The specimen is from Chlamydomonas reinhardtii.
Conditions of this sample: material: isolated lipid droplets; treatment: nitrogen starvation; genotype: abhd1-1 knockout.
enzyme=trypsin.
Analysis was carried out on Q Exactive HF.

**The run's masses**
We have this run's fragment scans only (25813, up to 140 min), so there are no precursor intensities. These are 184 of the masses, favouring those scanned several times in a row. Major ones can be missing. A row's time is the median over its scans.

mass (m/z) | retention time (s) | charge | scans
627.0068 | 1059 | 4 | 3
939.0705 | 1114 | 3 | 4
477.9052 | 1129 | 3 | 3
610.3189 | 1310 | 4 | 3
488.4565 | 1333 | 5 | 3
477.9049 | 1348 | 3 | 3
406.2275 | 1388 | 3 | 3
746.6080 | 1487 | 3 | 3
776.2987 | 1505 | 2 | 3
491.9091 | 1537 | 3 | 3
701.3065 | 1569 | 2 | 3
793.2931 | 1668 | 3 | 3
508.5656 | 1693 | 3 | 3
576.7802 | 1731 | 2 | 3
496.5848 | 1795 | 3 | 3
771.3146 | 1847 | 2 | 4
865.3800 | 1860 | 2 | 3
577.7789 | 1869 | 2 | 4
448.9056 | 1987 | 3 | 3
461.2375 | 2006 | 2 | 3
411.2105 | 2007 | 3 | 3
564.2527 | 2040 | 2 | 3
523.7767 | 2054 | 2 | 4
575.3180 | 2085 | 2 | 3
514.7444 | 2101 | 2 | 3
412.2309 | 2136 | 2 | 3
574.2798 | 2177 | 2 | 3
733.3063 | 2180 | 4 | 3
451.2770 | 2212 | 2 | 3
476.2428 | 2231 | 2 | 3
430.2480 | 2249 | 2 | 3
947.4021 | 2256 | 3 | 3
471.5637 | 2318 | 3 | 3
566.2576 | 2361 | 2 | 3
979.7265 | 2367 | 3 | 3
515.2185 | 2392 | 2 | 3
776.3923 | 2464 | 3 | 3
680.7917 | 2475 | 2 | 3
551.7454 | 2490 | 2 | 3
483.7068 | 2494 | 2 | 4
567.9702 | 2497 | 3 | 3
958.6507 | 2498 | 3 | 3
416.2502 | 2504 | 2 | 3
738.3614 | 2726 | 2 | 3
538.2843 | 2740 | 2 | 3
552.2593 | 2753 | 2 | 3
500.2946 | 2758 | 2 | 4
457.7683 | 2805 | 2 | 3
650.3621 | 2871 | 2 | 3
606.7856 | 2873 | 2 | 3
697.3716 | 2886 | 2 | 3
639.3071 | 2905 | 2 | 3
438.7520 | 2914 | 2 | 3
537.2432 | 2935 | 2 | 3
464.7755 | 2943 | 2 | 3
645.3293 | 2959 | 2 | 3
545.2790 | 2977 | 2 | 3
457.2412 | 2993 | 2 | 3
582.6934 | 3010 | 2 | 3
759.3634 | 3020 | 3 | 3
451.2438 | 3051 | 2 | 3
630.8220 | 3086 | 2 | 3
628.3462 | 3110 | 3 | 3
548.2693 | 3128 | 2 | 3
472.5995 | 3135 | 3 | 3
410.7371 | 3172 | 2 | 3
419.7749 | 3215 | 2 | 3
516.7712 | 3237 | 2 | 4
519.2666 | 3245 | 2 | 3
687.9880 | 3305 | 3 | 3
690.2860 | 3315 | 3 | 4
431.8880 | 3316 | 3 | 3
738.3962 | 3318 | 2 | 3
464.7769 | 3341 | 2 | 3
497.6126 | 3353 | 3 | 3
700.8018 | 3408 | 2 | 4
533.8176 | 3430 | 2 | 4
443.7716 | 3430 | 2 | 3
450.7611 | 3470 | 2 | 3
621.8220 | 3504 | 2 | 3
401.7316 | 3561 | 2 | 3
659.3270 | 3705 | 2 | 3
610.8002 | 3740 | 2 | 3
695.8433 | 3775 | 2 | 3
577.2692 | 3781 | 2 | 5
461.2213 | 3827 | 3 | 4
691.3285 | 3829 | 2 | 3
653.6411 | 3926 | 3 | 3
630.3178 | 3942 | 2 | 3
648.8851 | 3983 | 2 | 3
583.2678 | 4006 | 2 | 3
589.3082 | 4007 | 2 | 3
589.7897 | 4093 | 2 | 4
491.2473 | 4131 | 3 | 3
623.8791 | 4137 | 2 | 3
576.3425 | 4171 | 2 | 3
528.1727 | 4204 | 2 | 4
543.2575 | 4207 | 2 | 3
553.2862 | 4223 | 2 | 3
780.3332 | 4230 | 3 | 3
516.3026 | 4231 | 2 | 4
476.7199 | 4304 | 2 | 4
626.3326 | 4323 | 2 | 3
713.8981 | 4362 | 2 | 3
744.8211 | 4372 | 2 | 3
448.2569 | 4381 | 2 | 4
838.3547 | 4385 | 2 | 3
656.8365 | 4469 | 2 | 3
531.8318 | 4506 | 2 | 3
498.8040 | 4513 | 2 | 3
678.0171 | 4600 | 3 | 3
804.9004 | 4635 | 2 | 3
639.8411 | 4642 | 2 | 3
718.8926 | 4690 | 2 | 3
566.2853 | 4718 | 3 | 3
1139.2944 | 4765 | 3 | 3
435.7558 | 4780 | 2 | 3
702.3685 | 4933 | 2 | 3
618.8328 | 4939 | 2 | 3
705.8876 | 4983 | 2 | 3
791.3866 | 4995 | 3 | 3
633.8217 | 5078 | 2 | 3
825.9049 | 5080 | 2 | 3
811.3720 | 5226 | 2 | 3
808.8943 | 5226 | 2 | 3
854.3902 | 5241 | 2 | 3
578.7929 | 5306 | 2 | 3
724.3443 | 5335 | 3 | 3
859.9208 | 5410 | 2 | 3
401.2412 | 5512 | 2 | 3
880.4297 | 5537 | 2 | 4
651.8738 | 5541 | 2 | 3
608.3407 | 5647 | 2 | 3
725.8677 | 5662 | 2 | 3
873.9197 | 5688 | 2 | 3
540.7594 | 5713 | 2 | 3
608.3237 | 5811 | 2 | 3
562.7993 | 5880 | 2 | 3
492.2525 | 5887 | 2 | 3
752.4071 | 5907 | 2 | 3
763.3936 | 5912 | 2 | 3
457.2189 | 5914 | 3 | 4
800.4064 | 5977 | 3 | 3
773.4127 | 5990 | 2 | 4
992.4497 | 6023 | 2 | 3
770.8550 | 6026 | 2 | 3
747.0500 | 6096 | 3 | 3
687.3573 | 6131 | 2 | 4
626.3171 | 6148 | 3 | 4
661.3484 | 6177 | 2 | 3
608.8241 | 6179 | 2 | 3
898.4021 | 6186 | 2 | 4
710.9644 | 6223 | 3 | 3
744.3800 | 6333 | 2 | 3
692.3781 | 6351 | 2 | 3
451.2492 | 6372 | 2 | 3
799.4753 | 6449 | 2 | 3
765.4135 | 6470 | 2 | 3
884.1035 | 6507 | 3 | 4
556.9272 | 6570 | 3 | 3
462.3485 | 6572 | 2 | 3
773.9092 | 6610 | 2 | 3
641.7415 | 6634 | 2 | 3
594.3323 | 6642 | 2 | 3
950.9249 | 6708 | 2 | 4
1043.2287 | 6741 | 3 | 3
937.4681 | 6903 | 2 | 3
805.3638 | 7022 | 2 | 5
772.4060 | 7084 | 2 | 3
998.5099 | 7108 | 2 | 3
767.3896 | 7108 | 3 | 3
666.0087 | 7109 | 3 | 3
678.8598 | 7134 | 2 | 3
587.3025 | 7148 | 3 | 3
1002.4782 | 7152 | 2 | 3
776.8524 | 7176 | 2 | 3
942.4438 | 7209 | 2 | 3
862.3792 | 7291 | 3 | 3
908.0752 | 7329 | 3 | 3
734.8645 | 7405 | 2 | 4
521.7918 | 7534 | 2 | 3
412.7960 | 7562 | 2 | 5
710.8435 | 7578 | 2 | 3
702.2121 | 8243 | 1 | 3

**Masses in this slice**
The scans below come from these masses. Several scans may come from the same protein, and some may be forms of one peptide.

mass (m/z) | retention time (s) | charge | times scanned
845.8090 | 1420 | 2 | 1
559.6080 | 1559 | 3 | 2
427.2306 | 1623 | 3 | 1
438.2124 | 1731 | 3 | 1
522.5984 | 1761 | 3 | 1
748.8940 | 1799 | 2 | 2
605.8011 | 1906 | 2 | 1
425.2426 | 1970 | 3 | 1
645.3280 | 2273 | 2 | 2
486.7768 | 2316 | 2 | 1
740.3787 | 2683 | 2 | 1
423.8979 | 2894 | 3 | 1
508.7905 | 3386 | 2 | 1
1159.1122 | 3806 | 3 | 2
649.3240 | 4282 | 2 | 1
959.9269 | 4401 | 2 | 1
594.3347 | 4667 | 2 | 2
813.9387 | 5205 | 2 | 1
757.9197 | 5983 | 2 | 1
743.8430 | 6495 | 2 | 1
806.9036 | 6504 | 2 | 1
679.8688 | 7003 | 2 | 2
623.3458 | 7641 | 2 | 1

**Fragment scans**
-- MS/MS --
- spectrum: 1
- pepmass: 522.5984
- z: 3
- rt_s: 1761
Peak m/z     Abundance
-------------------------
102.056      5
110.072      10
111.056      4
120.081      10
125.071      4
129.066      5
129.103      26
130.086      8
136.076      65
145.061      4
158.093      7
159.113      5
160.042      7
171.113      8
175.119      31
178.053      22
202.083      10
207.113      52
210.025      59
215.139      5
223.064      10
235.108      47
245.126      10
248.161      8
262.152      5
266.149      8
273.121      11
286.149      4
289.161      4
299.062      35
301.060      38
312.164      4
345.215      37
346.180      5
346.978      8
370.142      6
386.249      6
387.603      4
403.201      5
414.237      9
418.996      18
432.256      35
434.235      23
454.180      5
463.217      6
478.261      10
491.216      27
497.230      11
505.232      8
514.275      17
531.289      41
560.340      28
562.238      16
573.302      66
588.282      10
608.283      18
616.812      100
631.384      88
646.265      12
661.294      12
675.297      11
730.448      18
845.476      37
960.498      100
Assigned peaks: y2 248.161 | y3 345.215 | y5 560.340 | y6 631.384 | y7 730.448 | y8 845.476 | y9 960.498 | y12^2 573.302 | y13^2 616.812 | b2 235.108 | y1-H2O 129.103 | y1-NH3 130.086 | y4-H2O 414.237 | b4-H2O 403.201 | b7-H2O 588.282 | a2 207.113 | int GA 129.066 | int SG 145.061 | int AV 171.113 | int SGG 202.083 | int SGGA 273.121 | imm(Y) 136.076
Peptide call: YAVSGGADDVAKSPTK
Chance of being right: 99%

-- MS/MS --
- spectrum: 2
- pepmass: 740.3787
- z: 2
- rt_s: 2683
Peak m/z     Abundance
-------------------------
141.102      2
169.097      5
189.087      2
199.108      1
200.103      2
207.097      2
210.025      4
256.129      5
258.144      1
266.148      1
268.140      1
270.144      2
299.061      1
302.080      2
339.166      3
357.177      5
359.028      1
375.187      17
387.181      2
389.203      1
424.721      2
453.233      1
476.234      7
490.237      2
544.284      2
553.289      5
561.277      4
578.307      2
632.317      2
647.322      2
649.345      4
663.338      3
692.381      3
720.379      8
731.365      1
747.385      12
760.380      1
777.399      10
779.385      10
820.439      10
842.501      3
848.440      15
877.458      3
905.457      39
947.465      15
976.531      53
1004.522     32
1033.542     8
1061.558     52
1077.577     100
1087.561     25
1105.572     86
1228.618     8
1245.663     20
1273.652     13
Assigned peaks: y2 207.097 | y4 375.187 | y5 476.234 | y7 632.317 | y9 760.380 | b2 268.140 | b6 578.307 | b7 649.345 | b8 720.379 | b9 777.399 | b9^2 389.203 | b10 848.440 | b10^2 424.721 | b11 905.457 | b11^2 453.233 | b12 1004.522 | b13 1105.572 | b13^2 553.289 | b15 1273.652 | y2-H2O 189.087 | y4-H2O 357.177 | b5-NH3 490.237 | b6-NH3 561.277 | b13-H2O 1087.561 | b13-H2O^2 544.284 | a8 692.381 | a10 820.439 | a11 877.458 | a12 976.531 | a13 1077.577 | a15 1245.663 | precursor-H2O^2 731.365 | int PA-CO 141.102 | int PA 169.097 | int TP 199.108 | int AAG 200.103 | int PAS 256.129 | int GVT 258.144 | int TPA 270.144
Peptide call: [Gln->pyro-Glu]-QRPAAAAAGAGVTPAST
Chance of being right: 99%

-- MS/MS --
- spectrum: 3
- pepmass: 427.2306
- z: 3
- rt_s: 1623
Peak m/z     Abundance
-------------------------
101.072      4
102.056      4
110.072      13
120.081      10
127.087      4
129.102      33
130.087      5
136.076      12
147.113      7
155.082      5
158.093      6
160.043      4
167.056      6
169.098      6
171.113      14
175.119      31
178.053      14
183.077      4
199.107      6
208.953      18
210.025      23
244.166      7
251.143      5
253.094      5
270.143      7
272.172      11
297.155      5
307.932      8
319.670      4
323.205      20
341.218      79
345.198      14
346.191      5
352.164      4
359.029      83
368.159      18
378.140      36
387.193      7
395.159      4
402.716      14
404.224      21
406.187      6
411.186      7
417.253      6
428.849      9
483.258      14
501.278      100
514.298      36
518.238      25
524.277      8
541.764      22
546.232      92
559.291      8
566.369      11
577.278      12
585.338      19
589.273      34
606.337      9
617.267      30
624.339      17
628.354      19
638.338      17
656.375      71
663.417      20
Assigned peaks: y1 175.119 | y4 404.224 | y5 501.278 | y5^2 251.143 | y6 638.338 | y6^2 319.670 | y9^2 483.258 | y1-NH3 158.093 | y4-NH3 387.193 | y10-NH3^2 524.277 | b3-H2O 297.155 | b6-H2O 624.339 | a1 101.072 | imm(H) 110.072
Peptide call: QSVVIDHPGATR
Chance of being right: 90%

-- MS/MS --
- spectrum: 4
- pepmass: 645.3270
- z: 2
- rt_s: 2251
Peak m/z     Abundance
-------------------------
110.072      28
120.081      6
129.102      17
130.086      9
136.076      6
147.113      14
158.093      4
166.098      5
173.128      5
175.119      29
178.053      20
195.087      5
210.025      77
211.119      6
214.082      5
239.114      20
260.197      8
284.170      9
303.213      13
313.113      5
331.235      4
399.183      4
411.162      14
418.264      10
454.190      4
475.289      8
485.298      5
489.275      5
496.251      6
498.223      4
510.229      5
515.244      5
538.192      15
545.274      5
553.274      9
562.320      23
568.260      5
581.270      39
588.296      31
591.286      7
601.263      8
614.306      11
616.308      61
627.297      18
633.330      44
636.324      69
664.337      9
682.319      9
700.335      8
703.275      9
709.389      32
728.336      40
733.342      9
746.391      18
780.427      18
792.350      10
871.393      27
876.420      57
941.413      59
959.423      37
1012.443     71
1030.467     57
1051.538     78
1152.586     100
Assigned peaks: y1 147.113 | y2 260.197 | y3 331.235 | y4 418.264 | y5 475.289 | y6 562.320 | y7 709.389 | y8 780.427 | y11 1051.538 | y12 1152.586 | b2 239.114 | b4 411.162 | b5 510.229 | b6 581.270 | b7 728.336 | b10 959.423 | b11 1030.467 | y1-H2O 129.102 | y1-NH3 130.086 | b8-H2O^2 399.183 | b10-H2O 941.413 | b11-H2O 1012.443 | a2 211.119 | a6 553.274 | precursor-H2O^2 636.324 | imm(H) 110.072 | imm(F) 120.081
Peptide call: HTGDVAFSGSAIK
Chance of being right: 99%

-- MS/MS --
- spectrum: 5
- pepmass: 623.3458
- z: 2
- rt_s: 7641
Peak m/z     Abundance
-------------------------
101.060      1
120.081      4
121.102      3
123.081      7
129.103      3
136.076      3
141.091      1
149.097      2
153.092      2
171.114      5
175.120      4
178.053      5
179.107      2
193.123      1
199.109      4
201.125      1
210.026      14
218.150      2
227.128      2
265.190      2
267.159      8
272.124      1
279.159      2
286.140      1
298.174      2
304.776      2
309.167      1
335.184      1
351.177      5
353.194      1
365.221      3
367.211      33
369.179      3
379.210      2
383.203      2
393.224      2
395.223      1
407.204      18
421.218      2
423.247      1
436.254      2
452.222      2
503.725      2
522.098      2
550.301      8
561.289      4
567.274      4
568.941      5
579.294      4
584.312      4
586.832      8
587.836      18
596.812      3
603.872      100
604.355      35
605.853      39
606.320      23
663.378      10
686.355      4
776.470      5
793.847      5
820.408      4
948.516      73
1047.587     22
Assigned peaks: y2 218.150 | y3 365.221 | y4 436.254 | y5 550.301 | y6 663.378 | y7 776.470 | y9 948.516 | y10 1047.587 | b2 199.109 | b3 298.174 | y1-H2O 129.103 | y2-NH3 201.125 | b5-H2O 452.222 | a2 171.114 | int VGD 272.124 | int GDI 286.140 | int PVGD 369.179 | imm(F) 120.081
Peptide call: TPVGDILNAFAK
Chance of being right: 99%

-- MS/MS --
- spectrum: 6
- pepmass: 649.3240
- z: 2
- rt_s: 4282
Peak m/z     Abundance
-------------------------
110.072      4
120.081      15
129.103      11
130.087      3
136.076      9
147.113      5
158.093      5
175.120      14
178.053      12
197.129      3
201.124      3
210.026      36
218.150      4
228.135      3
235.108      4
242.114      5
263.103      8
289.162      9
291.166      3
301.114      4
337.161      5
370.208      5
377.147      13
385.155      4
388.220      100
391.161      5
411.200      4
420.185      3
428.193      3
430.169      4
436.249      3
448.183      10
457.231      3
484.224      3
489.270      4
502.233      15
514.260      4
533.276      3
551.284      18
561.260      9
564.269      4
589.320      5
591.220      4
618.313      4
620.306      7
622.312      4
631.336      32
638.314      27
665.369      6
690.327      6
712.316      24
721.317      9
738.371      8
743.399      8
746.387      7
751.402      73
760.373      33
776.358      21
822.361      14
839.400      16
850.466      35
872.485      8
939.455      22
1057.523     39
Assigned peaks: y1 147.113 | y3 291.166 | y4 388.220 | y5 551.284 | y6 638.314 | y7 751.402 | y8 850.466 | b2 263.103 | b3 377.147 | b4 448.183 | y1-H2O 129.103 | y1-NH3 130.087 | y4-H2O 370.208 | y5-H2O 533.276 | y6-H2O 620.306 | b4-H2O 430.169 | a2 235.108 | a4 420.185 | int LS 201.124 | int PGS 242.114 | int DNA 301.114 | imm(F) 120.081 | imm(Y) 136.076
Peptide call: FDNAVLSYPGSK
Chance of being right: 99%

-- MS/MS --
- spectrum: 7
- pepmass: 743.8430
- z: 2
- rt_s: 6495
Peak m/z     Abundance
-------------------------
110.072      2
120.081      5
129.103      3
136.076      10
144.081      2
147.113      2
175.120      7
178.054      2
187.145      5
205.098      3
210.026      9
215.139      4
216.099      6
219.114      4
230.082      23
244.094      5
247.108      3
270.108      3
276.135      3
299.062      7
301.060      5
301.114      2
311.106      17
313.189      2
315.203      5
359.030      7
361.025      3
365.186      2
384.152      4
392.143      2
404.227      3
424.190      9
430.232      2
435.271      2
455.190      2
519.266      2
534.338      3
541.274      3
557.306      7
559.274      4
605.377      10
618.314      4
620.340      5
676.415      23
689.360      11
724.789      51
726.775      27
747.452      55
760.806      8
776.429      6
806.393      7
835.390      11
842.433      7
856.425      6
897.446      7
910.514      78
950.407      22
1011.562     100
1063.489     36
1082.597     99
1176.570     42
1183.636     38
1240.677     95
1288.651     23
Assigned peaks: y1 147.113 | y3 315.203 | y4 430.232 | y5 559.274 | y7 835.390 | y8 950.407 | y9 1063.489 | y10 1176.570 | b2 311.106 | b3 424.190 | y1-H2O 129.103 | b2-CH4SO 247.108 | b4-H2O 519.266 | imm(F) 120.081 | imm(Y) 136.076
Peptide call: YM[Oxidation]LLDEFEDAPK
Chance of being right: 99%

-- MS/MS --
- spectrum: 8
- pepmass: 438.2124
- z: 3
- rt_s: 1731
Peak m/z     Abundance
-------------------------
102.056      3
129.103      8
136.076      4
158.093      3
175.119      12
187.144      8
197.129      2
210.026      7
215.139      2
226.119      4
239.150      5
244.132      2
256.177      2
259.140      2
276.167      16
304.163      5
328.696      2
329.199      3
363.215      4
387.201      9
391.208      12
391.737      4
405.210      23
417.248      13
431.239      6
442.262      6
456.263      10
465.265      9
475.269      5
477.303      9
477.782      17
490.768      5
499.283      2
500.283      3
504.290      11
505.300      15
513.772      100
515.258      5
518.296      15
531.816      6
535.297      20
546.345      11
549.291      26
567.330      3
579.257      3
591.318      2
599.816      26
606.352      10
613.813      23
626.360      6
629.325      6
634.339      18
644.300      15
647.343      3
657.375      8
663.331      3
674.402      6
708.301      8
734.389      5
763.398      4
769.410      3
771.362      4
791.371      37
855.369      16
Assigned peaks: y1 175.119 | y2 304.163 | y4 579.257 | y5 708.301 | y6 855.369 | b2 215.139 | y1-NH3 158.093 | y4-CH4SO 515.258 | y5-CH4SO 644.300 | y6-CH4SO 791.371 | b2-H2O 197.129 | a2 187.144 | imm(E) 102.056
Peptide call: TLDKFEM[Oxidation]QER
Chance of being right: 90%

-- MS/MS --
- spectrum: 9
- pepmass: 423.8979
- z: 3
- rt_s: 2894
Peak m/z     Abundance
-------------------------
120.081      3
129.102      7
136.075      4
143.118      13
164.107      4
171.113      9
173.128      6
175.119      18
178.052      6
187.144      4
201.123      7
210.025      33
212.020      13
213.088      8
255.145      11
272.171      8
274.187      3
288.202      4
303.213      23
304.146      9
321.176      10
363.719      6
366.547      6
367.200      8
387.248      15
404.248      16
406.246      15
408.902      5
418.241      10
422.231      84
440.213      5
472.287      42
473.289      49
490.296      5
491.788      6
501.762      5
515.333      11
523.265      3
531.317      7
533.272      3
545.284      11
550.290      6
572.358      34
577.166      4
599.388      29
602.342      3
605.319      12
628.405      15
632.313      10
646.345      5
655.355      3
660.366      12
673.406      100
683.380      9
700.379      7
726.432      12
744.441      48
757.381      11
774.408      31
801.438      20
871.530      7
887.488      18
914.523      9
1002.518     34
Assigned peaks: y1 175.119 | y2 303.213 | y3 418.241 | y4 531.317 | y5 660.366 | y6 774.408 | y7 887.488 | y8 1002.518 | y8^2 501.762 | y9^2 550.290 | b2 171.113 | y6-NH3 757.381 | a2 143.118 | int PDLN 440.213
Peptide call: VAPDLNELDKR
Chance of being right: 99%

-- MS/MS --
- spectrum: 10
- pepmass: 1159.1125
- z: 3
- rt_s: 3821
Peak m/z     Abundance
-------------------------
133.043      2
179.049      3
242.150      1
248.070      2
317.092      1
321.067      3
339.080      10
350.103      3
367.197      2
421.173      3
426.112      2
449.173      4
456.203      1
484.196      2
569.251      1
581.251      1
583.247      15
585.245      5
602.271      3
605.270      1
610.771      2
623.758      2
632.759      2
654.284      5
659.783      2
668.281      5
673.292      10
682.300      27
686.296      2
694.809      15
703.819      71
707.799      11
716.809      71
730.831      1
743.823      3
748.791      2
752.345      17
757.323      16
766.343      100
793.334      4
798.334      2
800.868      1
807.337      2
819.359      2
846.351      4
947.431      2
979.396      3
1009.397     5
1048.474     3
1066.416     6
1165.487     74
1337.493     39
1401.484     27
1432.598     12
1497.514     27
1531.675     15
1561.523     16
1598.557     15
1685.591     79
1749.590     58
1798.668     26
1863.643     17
Assigned peaks: -
Peptide call: no peptide assigned

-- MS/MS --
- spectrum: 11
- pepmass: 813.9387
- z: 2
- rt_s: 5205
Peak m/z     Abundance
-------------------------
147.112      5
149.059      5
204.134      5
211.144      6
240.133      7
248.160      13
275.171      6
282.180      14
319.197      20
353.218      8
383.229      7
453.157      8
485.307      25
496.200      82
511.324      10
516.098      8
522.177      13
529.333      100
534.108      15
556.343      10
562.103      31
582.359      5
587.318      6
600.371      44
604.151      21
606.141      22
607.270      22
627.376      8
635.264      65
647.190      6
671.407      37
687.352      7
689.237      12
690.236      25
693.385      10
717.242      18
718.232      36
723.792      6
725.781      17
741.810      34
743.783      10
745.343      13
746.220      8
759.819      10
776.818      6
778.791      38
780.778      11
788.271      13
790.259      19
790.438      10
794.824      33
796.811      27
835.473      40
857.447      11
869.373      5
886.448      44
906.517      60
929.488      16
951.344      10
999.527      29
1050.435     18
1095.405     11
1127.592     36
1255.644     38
Assigned peaks: y5 687.352 | y7 886.448 | y8 999.527 | y9 1127.592 | y10 1255.644 | b3-H2O 240.133 | b4-H2O 353.218
Peptide call: GSLLQQIAQQQQQR via the M+1 peak
Chance of being right: 80%

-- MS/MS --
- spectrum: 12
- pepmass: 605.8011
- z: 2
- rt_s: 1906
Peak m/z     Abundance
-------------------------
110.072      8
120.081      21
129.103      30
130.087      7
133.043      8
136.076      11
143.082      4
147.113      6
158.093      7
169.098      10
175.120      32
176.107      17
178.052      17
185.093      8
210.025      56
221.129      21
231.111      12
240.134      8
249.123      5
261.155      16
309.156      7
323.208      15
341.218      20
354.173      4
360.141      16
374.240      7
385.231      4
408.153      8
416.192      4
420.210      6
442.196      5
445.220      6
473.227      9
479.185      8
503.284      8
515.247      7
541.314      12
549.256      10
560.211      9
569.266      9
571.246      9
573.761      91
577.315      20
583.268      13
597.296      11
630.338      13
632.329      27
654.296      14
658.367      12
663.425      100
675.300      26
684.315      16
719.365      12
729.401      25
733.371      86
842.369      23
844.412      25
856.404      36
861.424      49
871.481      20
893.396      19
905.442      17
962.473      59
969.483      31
Assigned peaks: y1 147.113 | y2 261.155 | y3 374.240 | y4 503.284 | y5 632.329 | y6 733.371 | y7 861.424 | y8 962.473 | b2 249.123 | y1-H2O 129.103 | y1-NH3 130.087 | y7-NH3 844.412 | y8-NH3^2 473.227 | b2-H2O 231.111 | a2 221.129 | int TEE 360.141 | imm(F) 120.081
Peptide call: FTTQTEELNK
Chance of being right: 99%

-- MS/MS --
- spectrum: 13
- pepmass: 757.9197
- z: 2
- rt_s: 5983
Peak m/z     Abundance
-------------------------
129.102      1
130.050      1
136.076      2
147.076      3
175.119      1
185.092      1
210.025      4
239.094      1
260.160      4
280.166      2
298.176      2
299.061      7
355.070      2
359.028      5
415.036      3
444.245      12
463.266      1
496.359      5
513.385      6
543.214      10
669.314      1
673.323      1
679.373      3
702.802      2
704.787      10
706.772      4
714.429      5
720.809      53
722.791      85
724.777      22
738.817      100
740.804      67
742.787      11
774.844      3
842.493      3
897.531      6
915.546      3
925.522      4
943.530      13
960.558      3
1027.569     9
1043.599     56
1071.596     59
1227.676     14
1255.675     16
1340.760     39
Assigned peaks: y1 147.076 | y2 260.160 | y4 444.245 | b4 496.359 | b5 714.429 | b6 842.493 | b7 943.530 | b8 1071.596 | b10 1255.675 | y1-NH3 130.050 | b7-H2O 925.522 | b7-H2O^2 463.266 | a7 915.546 | a8 1043.599 | a10 1227.676
Peptide call: RLLIW[Dioxidation]QTQPSLQ
Chance of being right: 90%

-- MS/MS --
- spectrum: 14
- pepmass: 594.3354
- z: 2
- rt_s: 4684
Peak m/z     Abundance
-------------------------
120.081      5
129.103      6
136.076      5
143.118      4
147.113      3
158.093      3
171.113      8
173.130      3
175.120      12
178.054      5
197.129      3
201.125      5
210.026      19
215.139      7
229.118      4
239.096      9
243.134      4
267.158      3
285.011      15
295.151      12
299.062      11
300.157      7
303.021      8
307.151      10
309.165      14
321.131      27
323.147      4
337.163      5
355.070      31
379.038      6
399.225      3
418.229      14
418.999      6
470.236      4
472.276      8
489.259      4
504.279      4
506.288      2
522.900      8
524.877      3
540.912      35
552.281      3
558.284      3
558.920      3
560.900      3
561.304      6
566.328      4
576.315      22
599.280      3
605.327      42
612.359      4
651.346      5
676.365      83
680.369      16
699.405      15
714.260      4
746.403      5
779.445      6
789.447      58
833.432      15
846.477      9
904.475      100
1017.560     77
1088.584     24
Assigned peaks: y1 175.120 | y4 504.279 | y5 605.327 | y6 676.365 | y7 789.447 | y8 904.475 | y9 1017.560 | b2 171.113 | b4 399.225 | y1-NH3 158.093 | a2 143.118 | int TV-CO 173.130 | int TV 201.125 | int LD 229.118 | int ALD 300.157
Peptide call: VALDLATTVER
Chance of being right: 99%

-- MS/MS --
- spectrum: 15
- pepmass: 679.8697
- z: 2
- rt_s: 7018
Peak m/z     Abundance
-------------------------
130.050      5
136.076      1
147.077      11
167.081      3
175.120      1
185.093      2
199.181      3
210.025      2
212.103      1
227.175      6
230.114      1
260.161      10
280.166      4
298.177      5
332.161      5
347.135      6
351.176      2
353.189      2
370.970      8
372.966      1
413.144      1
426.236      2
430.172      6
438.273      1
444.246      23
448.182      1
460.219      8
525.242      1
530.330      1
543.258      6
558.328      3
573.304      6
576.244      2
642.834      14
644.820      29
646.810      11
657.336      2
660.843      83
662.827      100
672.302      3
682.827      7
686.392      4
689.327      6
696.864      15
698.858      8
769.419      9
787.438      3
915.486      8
Compared with scan 13, this peptide measures about 156.10 Da lighter. Shared peaks include that scan's y1, y2 and y4. Moved by the same mass: that scan's b5 to 558.328 (b4 here), b6 to 686.392 (b5 here), b7 to 787.438 (b6 here), b8 to 915.486 (b7 here).
Assigned peaks: y1 147.077 | y2 260.161 | y4 444.246 | b2 227.175 | b4 558.328 | b5 686.392 | b6 787.438 | b7 915.486 | y1-NH3 130.050 | y4-H2O 426.236 | b6-H2O 769.419 | a2 199.181
Peptide call: LLIW[Dioxidation]QTQPSLQ
Chance of being right: 85%

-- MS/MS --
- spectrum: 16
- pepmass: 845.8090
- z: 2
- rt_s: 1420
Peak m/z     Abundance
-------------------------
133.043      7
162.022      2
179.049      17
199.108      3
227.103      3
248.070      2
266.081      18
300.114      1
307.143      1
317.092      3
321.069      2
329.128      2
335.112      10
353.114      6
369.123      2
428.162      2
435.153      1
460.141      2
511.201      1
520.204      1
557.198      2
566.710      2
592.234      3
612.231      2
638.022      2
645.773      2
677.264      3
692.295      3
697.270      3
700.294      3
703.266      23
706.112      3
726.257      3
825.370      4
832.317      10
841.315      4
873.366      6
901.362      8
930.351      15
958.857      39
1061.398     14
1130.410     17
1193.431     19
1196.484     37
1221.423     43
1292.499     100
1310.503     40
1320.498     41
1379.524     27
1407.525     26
Assigned peaks: -
Peptide call: not identified

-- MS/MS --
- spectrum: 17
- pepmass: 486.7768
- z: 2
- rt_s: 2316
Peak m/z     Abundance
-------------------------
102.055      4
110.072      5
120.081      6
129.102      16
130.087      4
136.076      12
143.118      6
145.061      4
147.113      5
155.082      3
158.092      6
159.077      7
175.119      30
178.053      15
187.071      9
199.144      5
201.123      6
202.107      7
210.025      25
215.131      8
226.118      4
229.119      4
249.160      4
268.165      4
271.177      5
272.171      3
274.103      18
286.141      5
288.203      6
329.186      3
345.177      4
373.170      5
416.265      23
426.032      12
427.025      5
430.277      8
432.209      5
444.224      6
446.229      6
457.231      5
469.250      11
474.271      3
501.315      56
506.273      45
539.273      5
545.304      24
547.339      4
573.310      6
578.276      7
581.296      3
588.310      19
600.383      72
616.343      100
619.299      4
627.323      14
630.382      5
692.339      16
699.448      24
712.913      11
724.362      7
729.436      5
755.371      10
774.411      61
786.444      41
Assigned peaks: y1 175.119 | y4 430.277 | y5 501.315 | y6 600.383 | y7 699.448 | b2 145.061 | b3 274.103 | b4 373.170 | y1-NH3 158.092 | a4 345.177 | int GEV 286.141 | imm(E) 102.055
Peptide call: SGEVVAVVGR
Chance of being right: 99%

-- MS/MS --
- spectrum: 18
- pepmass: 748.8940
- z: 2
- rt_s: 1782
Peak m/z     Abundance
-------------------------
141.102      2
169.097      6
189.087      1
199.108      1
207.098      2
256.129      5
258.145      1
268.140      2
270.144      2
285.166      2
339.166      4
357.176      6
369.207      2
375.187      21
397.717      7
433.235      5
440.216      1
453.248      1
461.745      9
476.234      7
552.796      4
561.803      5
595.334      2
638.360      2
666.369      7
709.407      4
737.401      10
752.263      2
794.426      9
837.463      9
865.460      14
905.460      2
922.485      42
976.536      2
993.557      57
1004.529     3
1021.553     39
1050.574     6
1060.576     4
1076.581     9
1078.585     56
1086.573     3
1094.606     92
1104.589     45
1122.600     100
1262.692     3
Against scan 2, the neutral mass is about 17.03 Da heavier. Recurring here: that scan's y2, y4 and y5. Shifted by that mass: scan 2's b2 to 285.166, b6 to 595.334, b7 to 666.369, b8 to 737.401, b9 to 794.426.
Assigned peaks: y2 207.098 | y4 375.187 | y5 476.234 | b2 285.166 | b6 595.334 | b7 666.369 | b8 737.401 | b8^2 369.207 | b9 794.426 | b9^2 397.717 | b10 865.460 | b10^2 433.235 | b11 922.485 | b11^2 461.745 | b12 1021.553 | b13 1122.600 | b13^2 561.803 | y2-H2O 189.087 | y4-H2O 357.176 | b2-NH3 268.140 | b11-NH3 905.460 | b12-NH3 1004.529 | b13-H2O 1104.589 | b13-H2O^2 552.796 | a8 709.407 | a10 837.463 | a12 993.557 | a13 1094.606 | int PA-CO 141.102 | int PA 169.097 | int TP 199.108 | int PAS 256.129 | int GVT 258.145 | int TPA 270.144 | int PAAAAA 453.248
Peptide call: QRPAAAAAGAGVTPAST
Chance of being right: 99%

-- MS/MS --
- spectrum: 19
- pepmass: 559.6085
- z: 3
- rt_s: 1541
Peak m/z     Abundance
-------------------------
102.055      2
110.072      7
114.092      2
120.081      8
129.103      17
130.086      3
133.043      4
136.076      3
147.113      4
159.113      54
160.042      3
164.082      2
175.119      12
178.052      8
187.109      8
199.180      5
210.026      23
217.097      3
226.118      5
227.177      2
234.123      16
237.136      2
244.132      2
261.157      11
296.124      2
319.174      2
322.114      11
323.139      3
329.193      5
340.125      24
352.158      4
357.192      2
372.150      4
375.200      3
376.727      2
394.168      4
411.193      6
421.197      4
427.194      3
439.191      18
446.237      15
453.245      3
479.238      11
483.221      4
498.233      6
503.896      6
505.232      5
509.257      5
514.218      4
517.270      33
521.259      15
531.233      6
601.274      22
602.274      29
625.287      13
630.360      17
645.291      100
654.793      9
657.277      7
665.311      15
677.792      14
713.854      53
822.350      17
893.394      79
Assigned peaks: y1 147.113 | y2 261.157 | y3 375.200 | y4 446.237 | y5 517.270 | y6 630.360 | y8^2 453.245 | b2 187.109 | b6 625.287 | y1-H2O 129.103 | y1-NH3 130.086 | y2-NH3 244.132 | y3-H2O 357.192 | a2 159.113 | int SDH-H2O 322.114 | int SDH 340.125 | int VSDH 439.191 | imm(H) 110.072
Peptide call: SVSDHVM[Oxidation]KM[Oxidation]LAANNK
Chance of being right: 99%

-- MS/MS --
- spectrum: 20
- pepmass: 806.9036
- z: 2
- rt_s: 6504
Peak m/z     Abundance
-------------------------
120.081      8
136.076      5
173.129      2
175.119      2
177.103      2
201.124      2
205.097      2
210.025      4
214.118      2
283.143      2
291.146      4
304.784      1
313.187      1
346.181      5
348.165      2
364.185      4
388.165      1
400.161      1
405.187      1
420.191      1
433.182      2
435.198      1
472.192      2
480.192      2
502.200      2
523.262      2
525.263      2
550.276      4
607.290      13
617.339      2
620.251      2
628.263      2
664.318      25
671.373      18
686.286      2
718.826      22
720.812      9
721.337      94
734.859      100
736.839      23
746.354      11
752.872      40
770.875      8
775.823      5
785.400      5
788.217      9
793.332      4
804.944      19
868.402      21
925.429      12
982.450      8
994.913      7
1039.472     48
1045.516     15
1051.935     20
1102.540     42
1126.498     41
Assigned peaks: y6 671.373 | y7 785.400 | y9 1045.516 | y9^2 523.262 | y10 1102.540 | b2 201.124 | b3 364.185 | b9 1039.472 | b3-H2O 346.181 | b5-H2O 550.276 | a2 173.129 | int PEALN 525.263 | imm(F) 120.081 | imm(Y) 136.076
Peptide call: SLYFGPYNPEALNK
Chance of being right: 99%

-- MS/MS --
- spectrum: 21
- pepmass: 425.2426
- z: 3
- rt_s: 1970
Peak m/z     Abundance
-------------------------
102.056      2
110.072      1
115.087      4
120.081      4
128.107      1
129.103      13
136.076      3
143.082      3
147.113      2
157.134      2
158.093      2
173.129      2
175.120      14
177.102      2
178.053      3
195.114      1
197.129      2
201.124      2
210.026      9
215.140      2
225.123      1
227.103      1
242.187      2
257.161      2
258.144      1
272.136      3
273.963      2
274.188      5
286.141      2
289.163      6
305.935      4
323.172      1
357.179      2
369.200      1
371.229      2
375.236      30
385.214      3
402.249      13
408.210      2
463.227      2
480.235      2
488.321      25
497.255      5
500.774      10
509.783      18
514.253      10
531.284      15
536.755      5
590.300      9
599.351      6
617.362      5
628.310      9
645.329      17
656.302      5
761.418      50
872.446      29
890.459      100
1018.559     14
Assigned peaks: y1 175.120 | y2 274.188 | y3 375.236 | y4 488.321 | y5 617.362 | y7 761.418 | y8 890.459 | y9 1018.559 | y9^2 509.783 | b2 143.082 | b10^2 500.774 | y1-NH3 158.093 | y2-NH3 257.161 | y5-H2O 599.351 | y8-H2O 872.446 | a2 115.087 | int TV-CO 173.129 | int LT-H2O 197.129 | int TV 201.124 | int LT 215.140 | int IK 242.187 | int KE 258.144 | int IKE 371.229 | imm(E) 102.056
Peptide call: AAIKEGSELTVR
Chance of being right: 99%

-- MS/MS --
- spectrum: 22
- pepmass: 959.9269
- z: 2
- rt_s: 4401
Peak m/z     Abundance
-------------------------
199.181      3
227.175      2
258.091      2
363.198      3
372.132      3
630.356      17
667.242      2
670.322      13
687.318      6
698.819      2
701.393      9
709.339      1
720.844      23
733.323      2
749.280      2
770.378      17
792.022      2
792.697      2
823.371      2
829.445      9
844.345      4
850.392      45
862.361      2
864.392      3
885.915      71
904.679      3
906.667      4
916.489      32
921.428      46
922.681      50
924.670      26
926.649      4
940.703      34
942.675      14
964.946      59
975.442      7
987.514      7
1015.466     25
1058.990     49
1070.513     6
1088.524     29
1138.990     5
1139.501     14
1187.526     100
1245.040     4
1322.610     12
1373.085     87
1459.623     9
Assigned peaks: -
Peptide call: unknown

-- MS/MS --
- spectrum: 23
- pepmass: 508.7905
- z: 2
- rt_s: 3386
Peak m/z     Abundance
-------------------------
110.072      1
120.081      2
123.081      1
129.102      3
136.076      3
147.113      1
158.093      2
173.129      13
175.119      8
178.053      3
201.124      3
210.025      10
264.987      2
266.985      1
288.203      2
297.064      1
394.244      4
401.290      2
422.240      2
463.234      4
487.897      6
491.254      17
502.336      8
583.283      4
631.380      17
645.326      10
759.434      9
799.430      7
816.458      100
Assigned peaks: y1 175.119 | y2 288.203 | y3 401.290 | y4 502.336 | y5 631.380 | y6 759.434 | y7 816.458 | b2 201.124 | y1-NH3 158.093 | y7-NH3 799.430 | a2 173.129
Peptide call: SLGQETLLR
Chance of being right: 99%

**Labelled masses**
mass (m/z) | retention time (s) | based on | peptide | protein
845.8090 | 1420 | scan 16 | unassigned | -
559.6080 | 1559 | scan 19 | SVSDHVM[Oxidation]KM[Oxidation]LAANNK | Uncharacterized protein (A8J6F2)
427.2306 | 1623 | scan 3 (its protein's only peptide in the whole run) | QSVVIDHPGATR | NSG13 (rests on one peptide)
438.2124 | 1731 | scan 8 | TLDKFEM[Oxidation]QER | PHOT
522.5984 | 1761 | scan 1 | YAVSGGADDVAKSPTK | C-CAP/cofactor C-like domain-containing protein (A0A2K3DZ21)
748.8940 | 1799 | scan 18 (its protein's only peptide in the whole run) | QRPAAAAAGAGVTPAST | Uncharacterized protein (A0A2K3E421) (rests on one peptide)
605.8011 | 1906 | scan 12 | FTTQTEELNK | -
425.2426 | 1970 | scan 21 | AAIKEGSELTVR | PHOT
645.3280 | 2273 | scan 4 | HTGDVAFSGSAIK | PMA2
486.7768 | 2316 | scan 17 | SGEVVAVVGR | CrMRP2
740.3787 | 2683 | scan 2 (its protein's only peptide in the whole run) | [Gln->pyro-Glu]-QRPAAAAAGAGVTPAST | Uncharacterized protein (A0A2K3E421) (rests on one peptide)
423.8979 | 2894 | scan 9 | VAPDLNELDKR | Dihydroorotate dehydrogenase (quinone), mitochondrial (A0A2K3DZJ5)
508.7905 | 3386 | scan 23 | SLGQETLLR | FAS1 domain-containing protein (A0A2K3CS22)
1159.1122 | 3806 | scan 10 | unassigned | -
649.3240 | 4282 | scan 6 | FDNAVLSYPGSK | CrMRP2
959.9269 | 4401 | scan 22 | unassigned | -
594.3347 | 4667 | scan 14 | VALDLATTVER | PHOT
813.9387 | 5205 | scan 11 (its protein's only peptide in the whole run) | GSLLQQIAQQQQQR via the M+1 peak (uncertain) | galactinol--sucrose galactosyltransferase (A0A2K3CTW5), if the peptide is right (rests on one peptide)
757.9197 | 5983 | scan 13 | RLLIW[Dioxidation]QTQPSLQ | Uncharacterized protein (A8J6F2)
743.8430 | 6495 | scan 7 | YM[Oxidation]LLDEFEDAPK | CrMRP2
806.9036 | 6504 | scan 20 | SLYFGPYNPEALNK | CrMRP2
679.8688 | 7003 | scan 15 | LLIW[Dioxidation]QTQPSLQ | Uncharacterized protein (A8J6F2)
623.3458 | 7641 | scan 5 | TPVGDILNAFAK | CrMRP2

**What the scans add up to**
- Scans 5, 6, 7, 17 and 20: 5 peptides of Putative ABC transporter (CrMRP2, Q50JT7). These scans cover residues 403-414, 422-433, 447-456, 621-634 and 896-907 of its 1416 residues.
- Scans 8, 14 and 21: 3 peptides of Phototropin (PHOT, Q8LPD9). These scans cover residues 200-210, 268-279 and 434-443 of its 749 residues.
- Scans 13, 15 and 19: 3 peptides of Uncharacterized protein (CHLRE_17g721300v5, A8J6F2). These scans cover residues 87-101 and 112-123 of its 123 residues.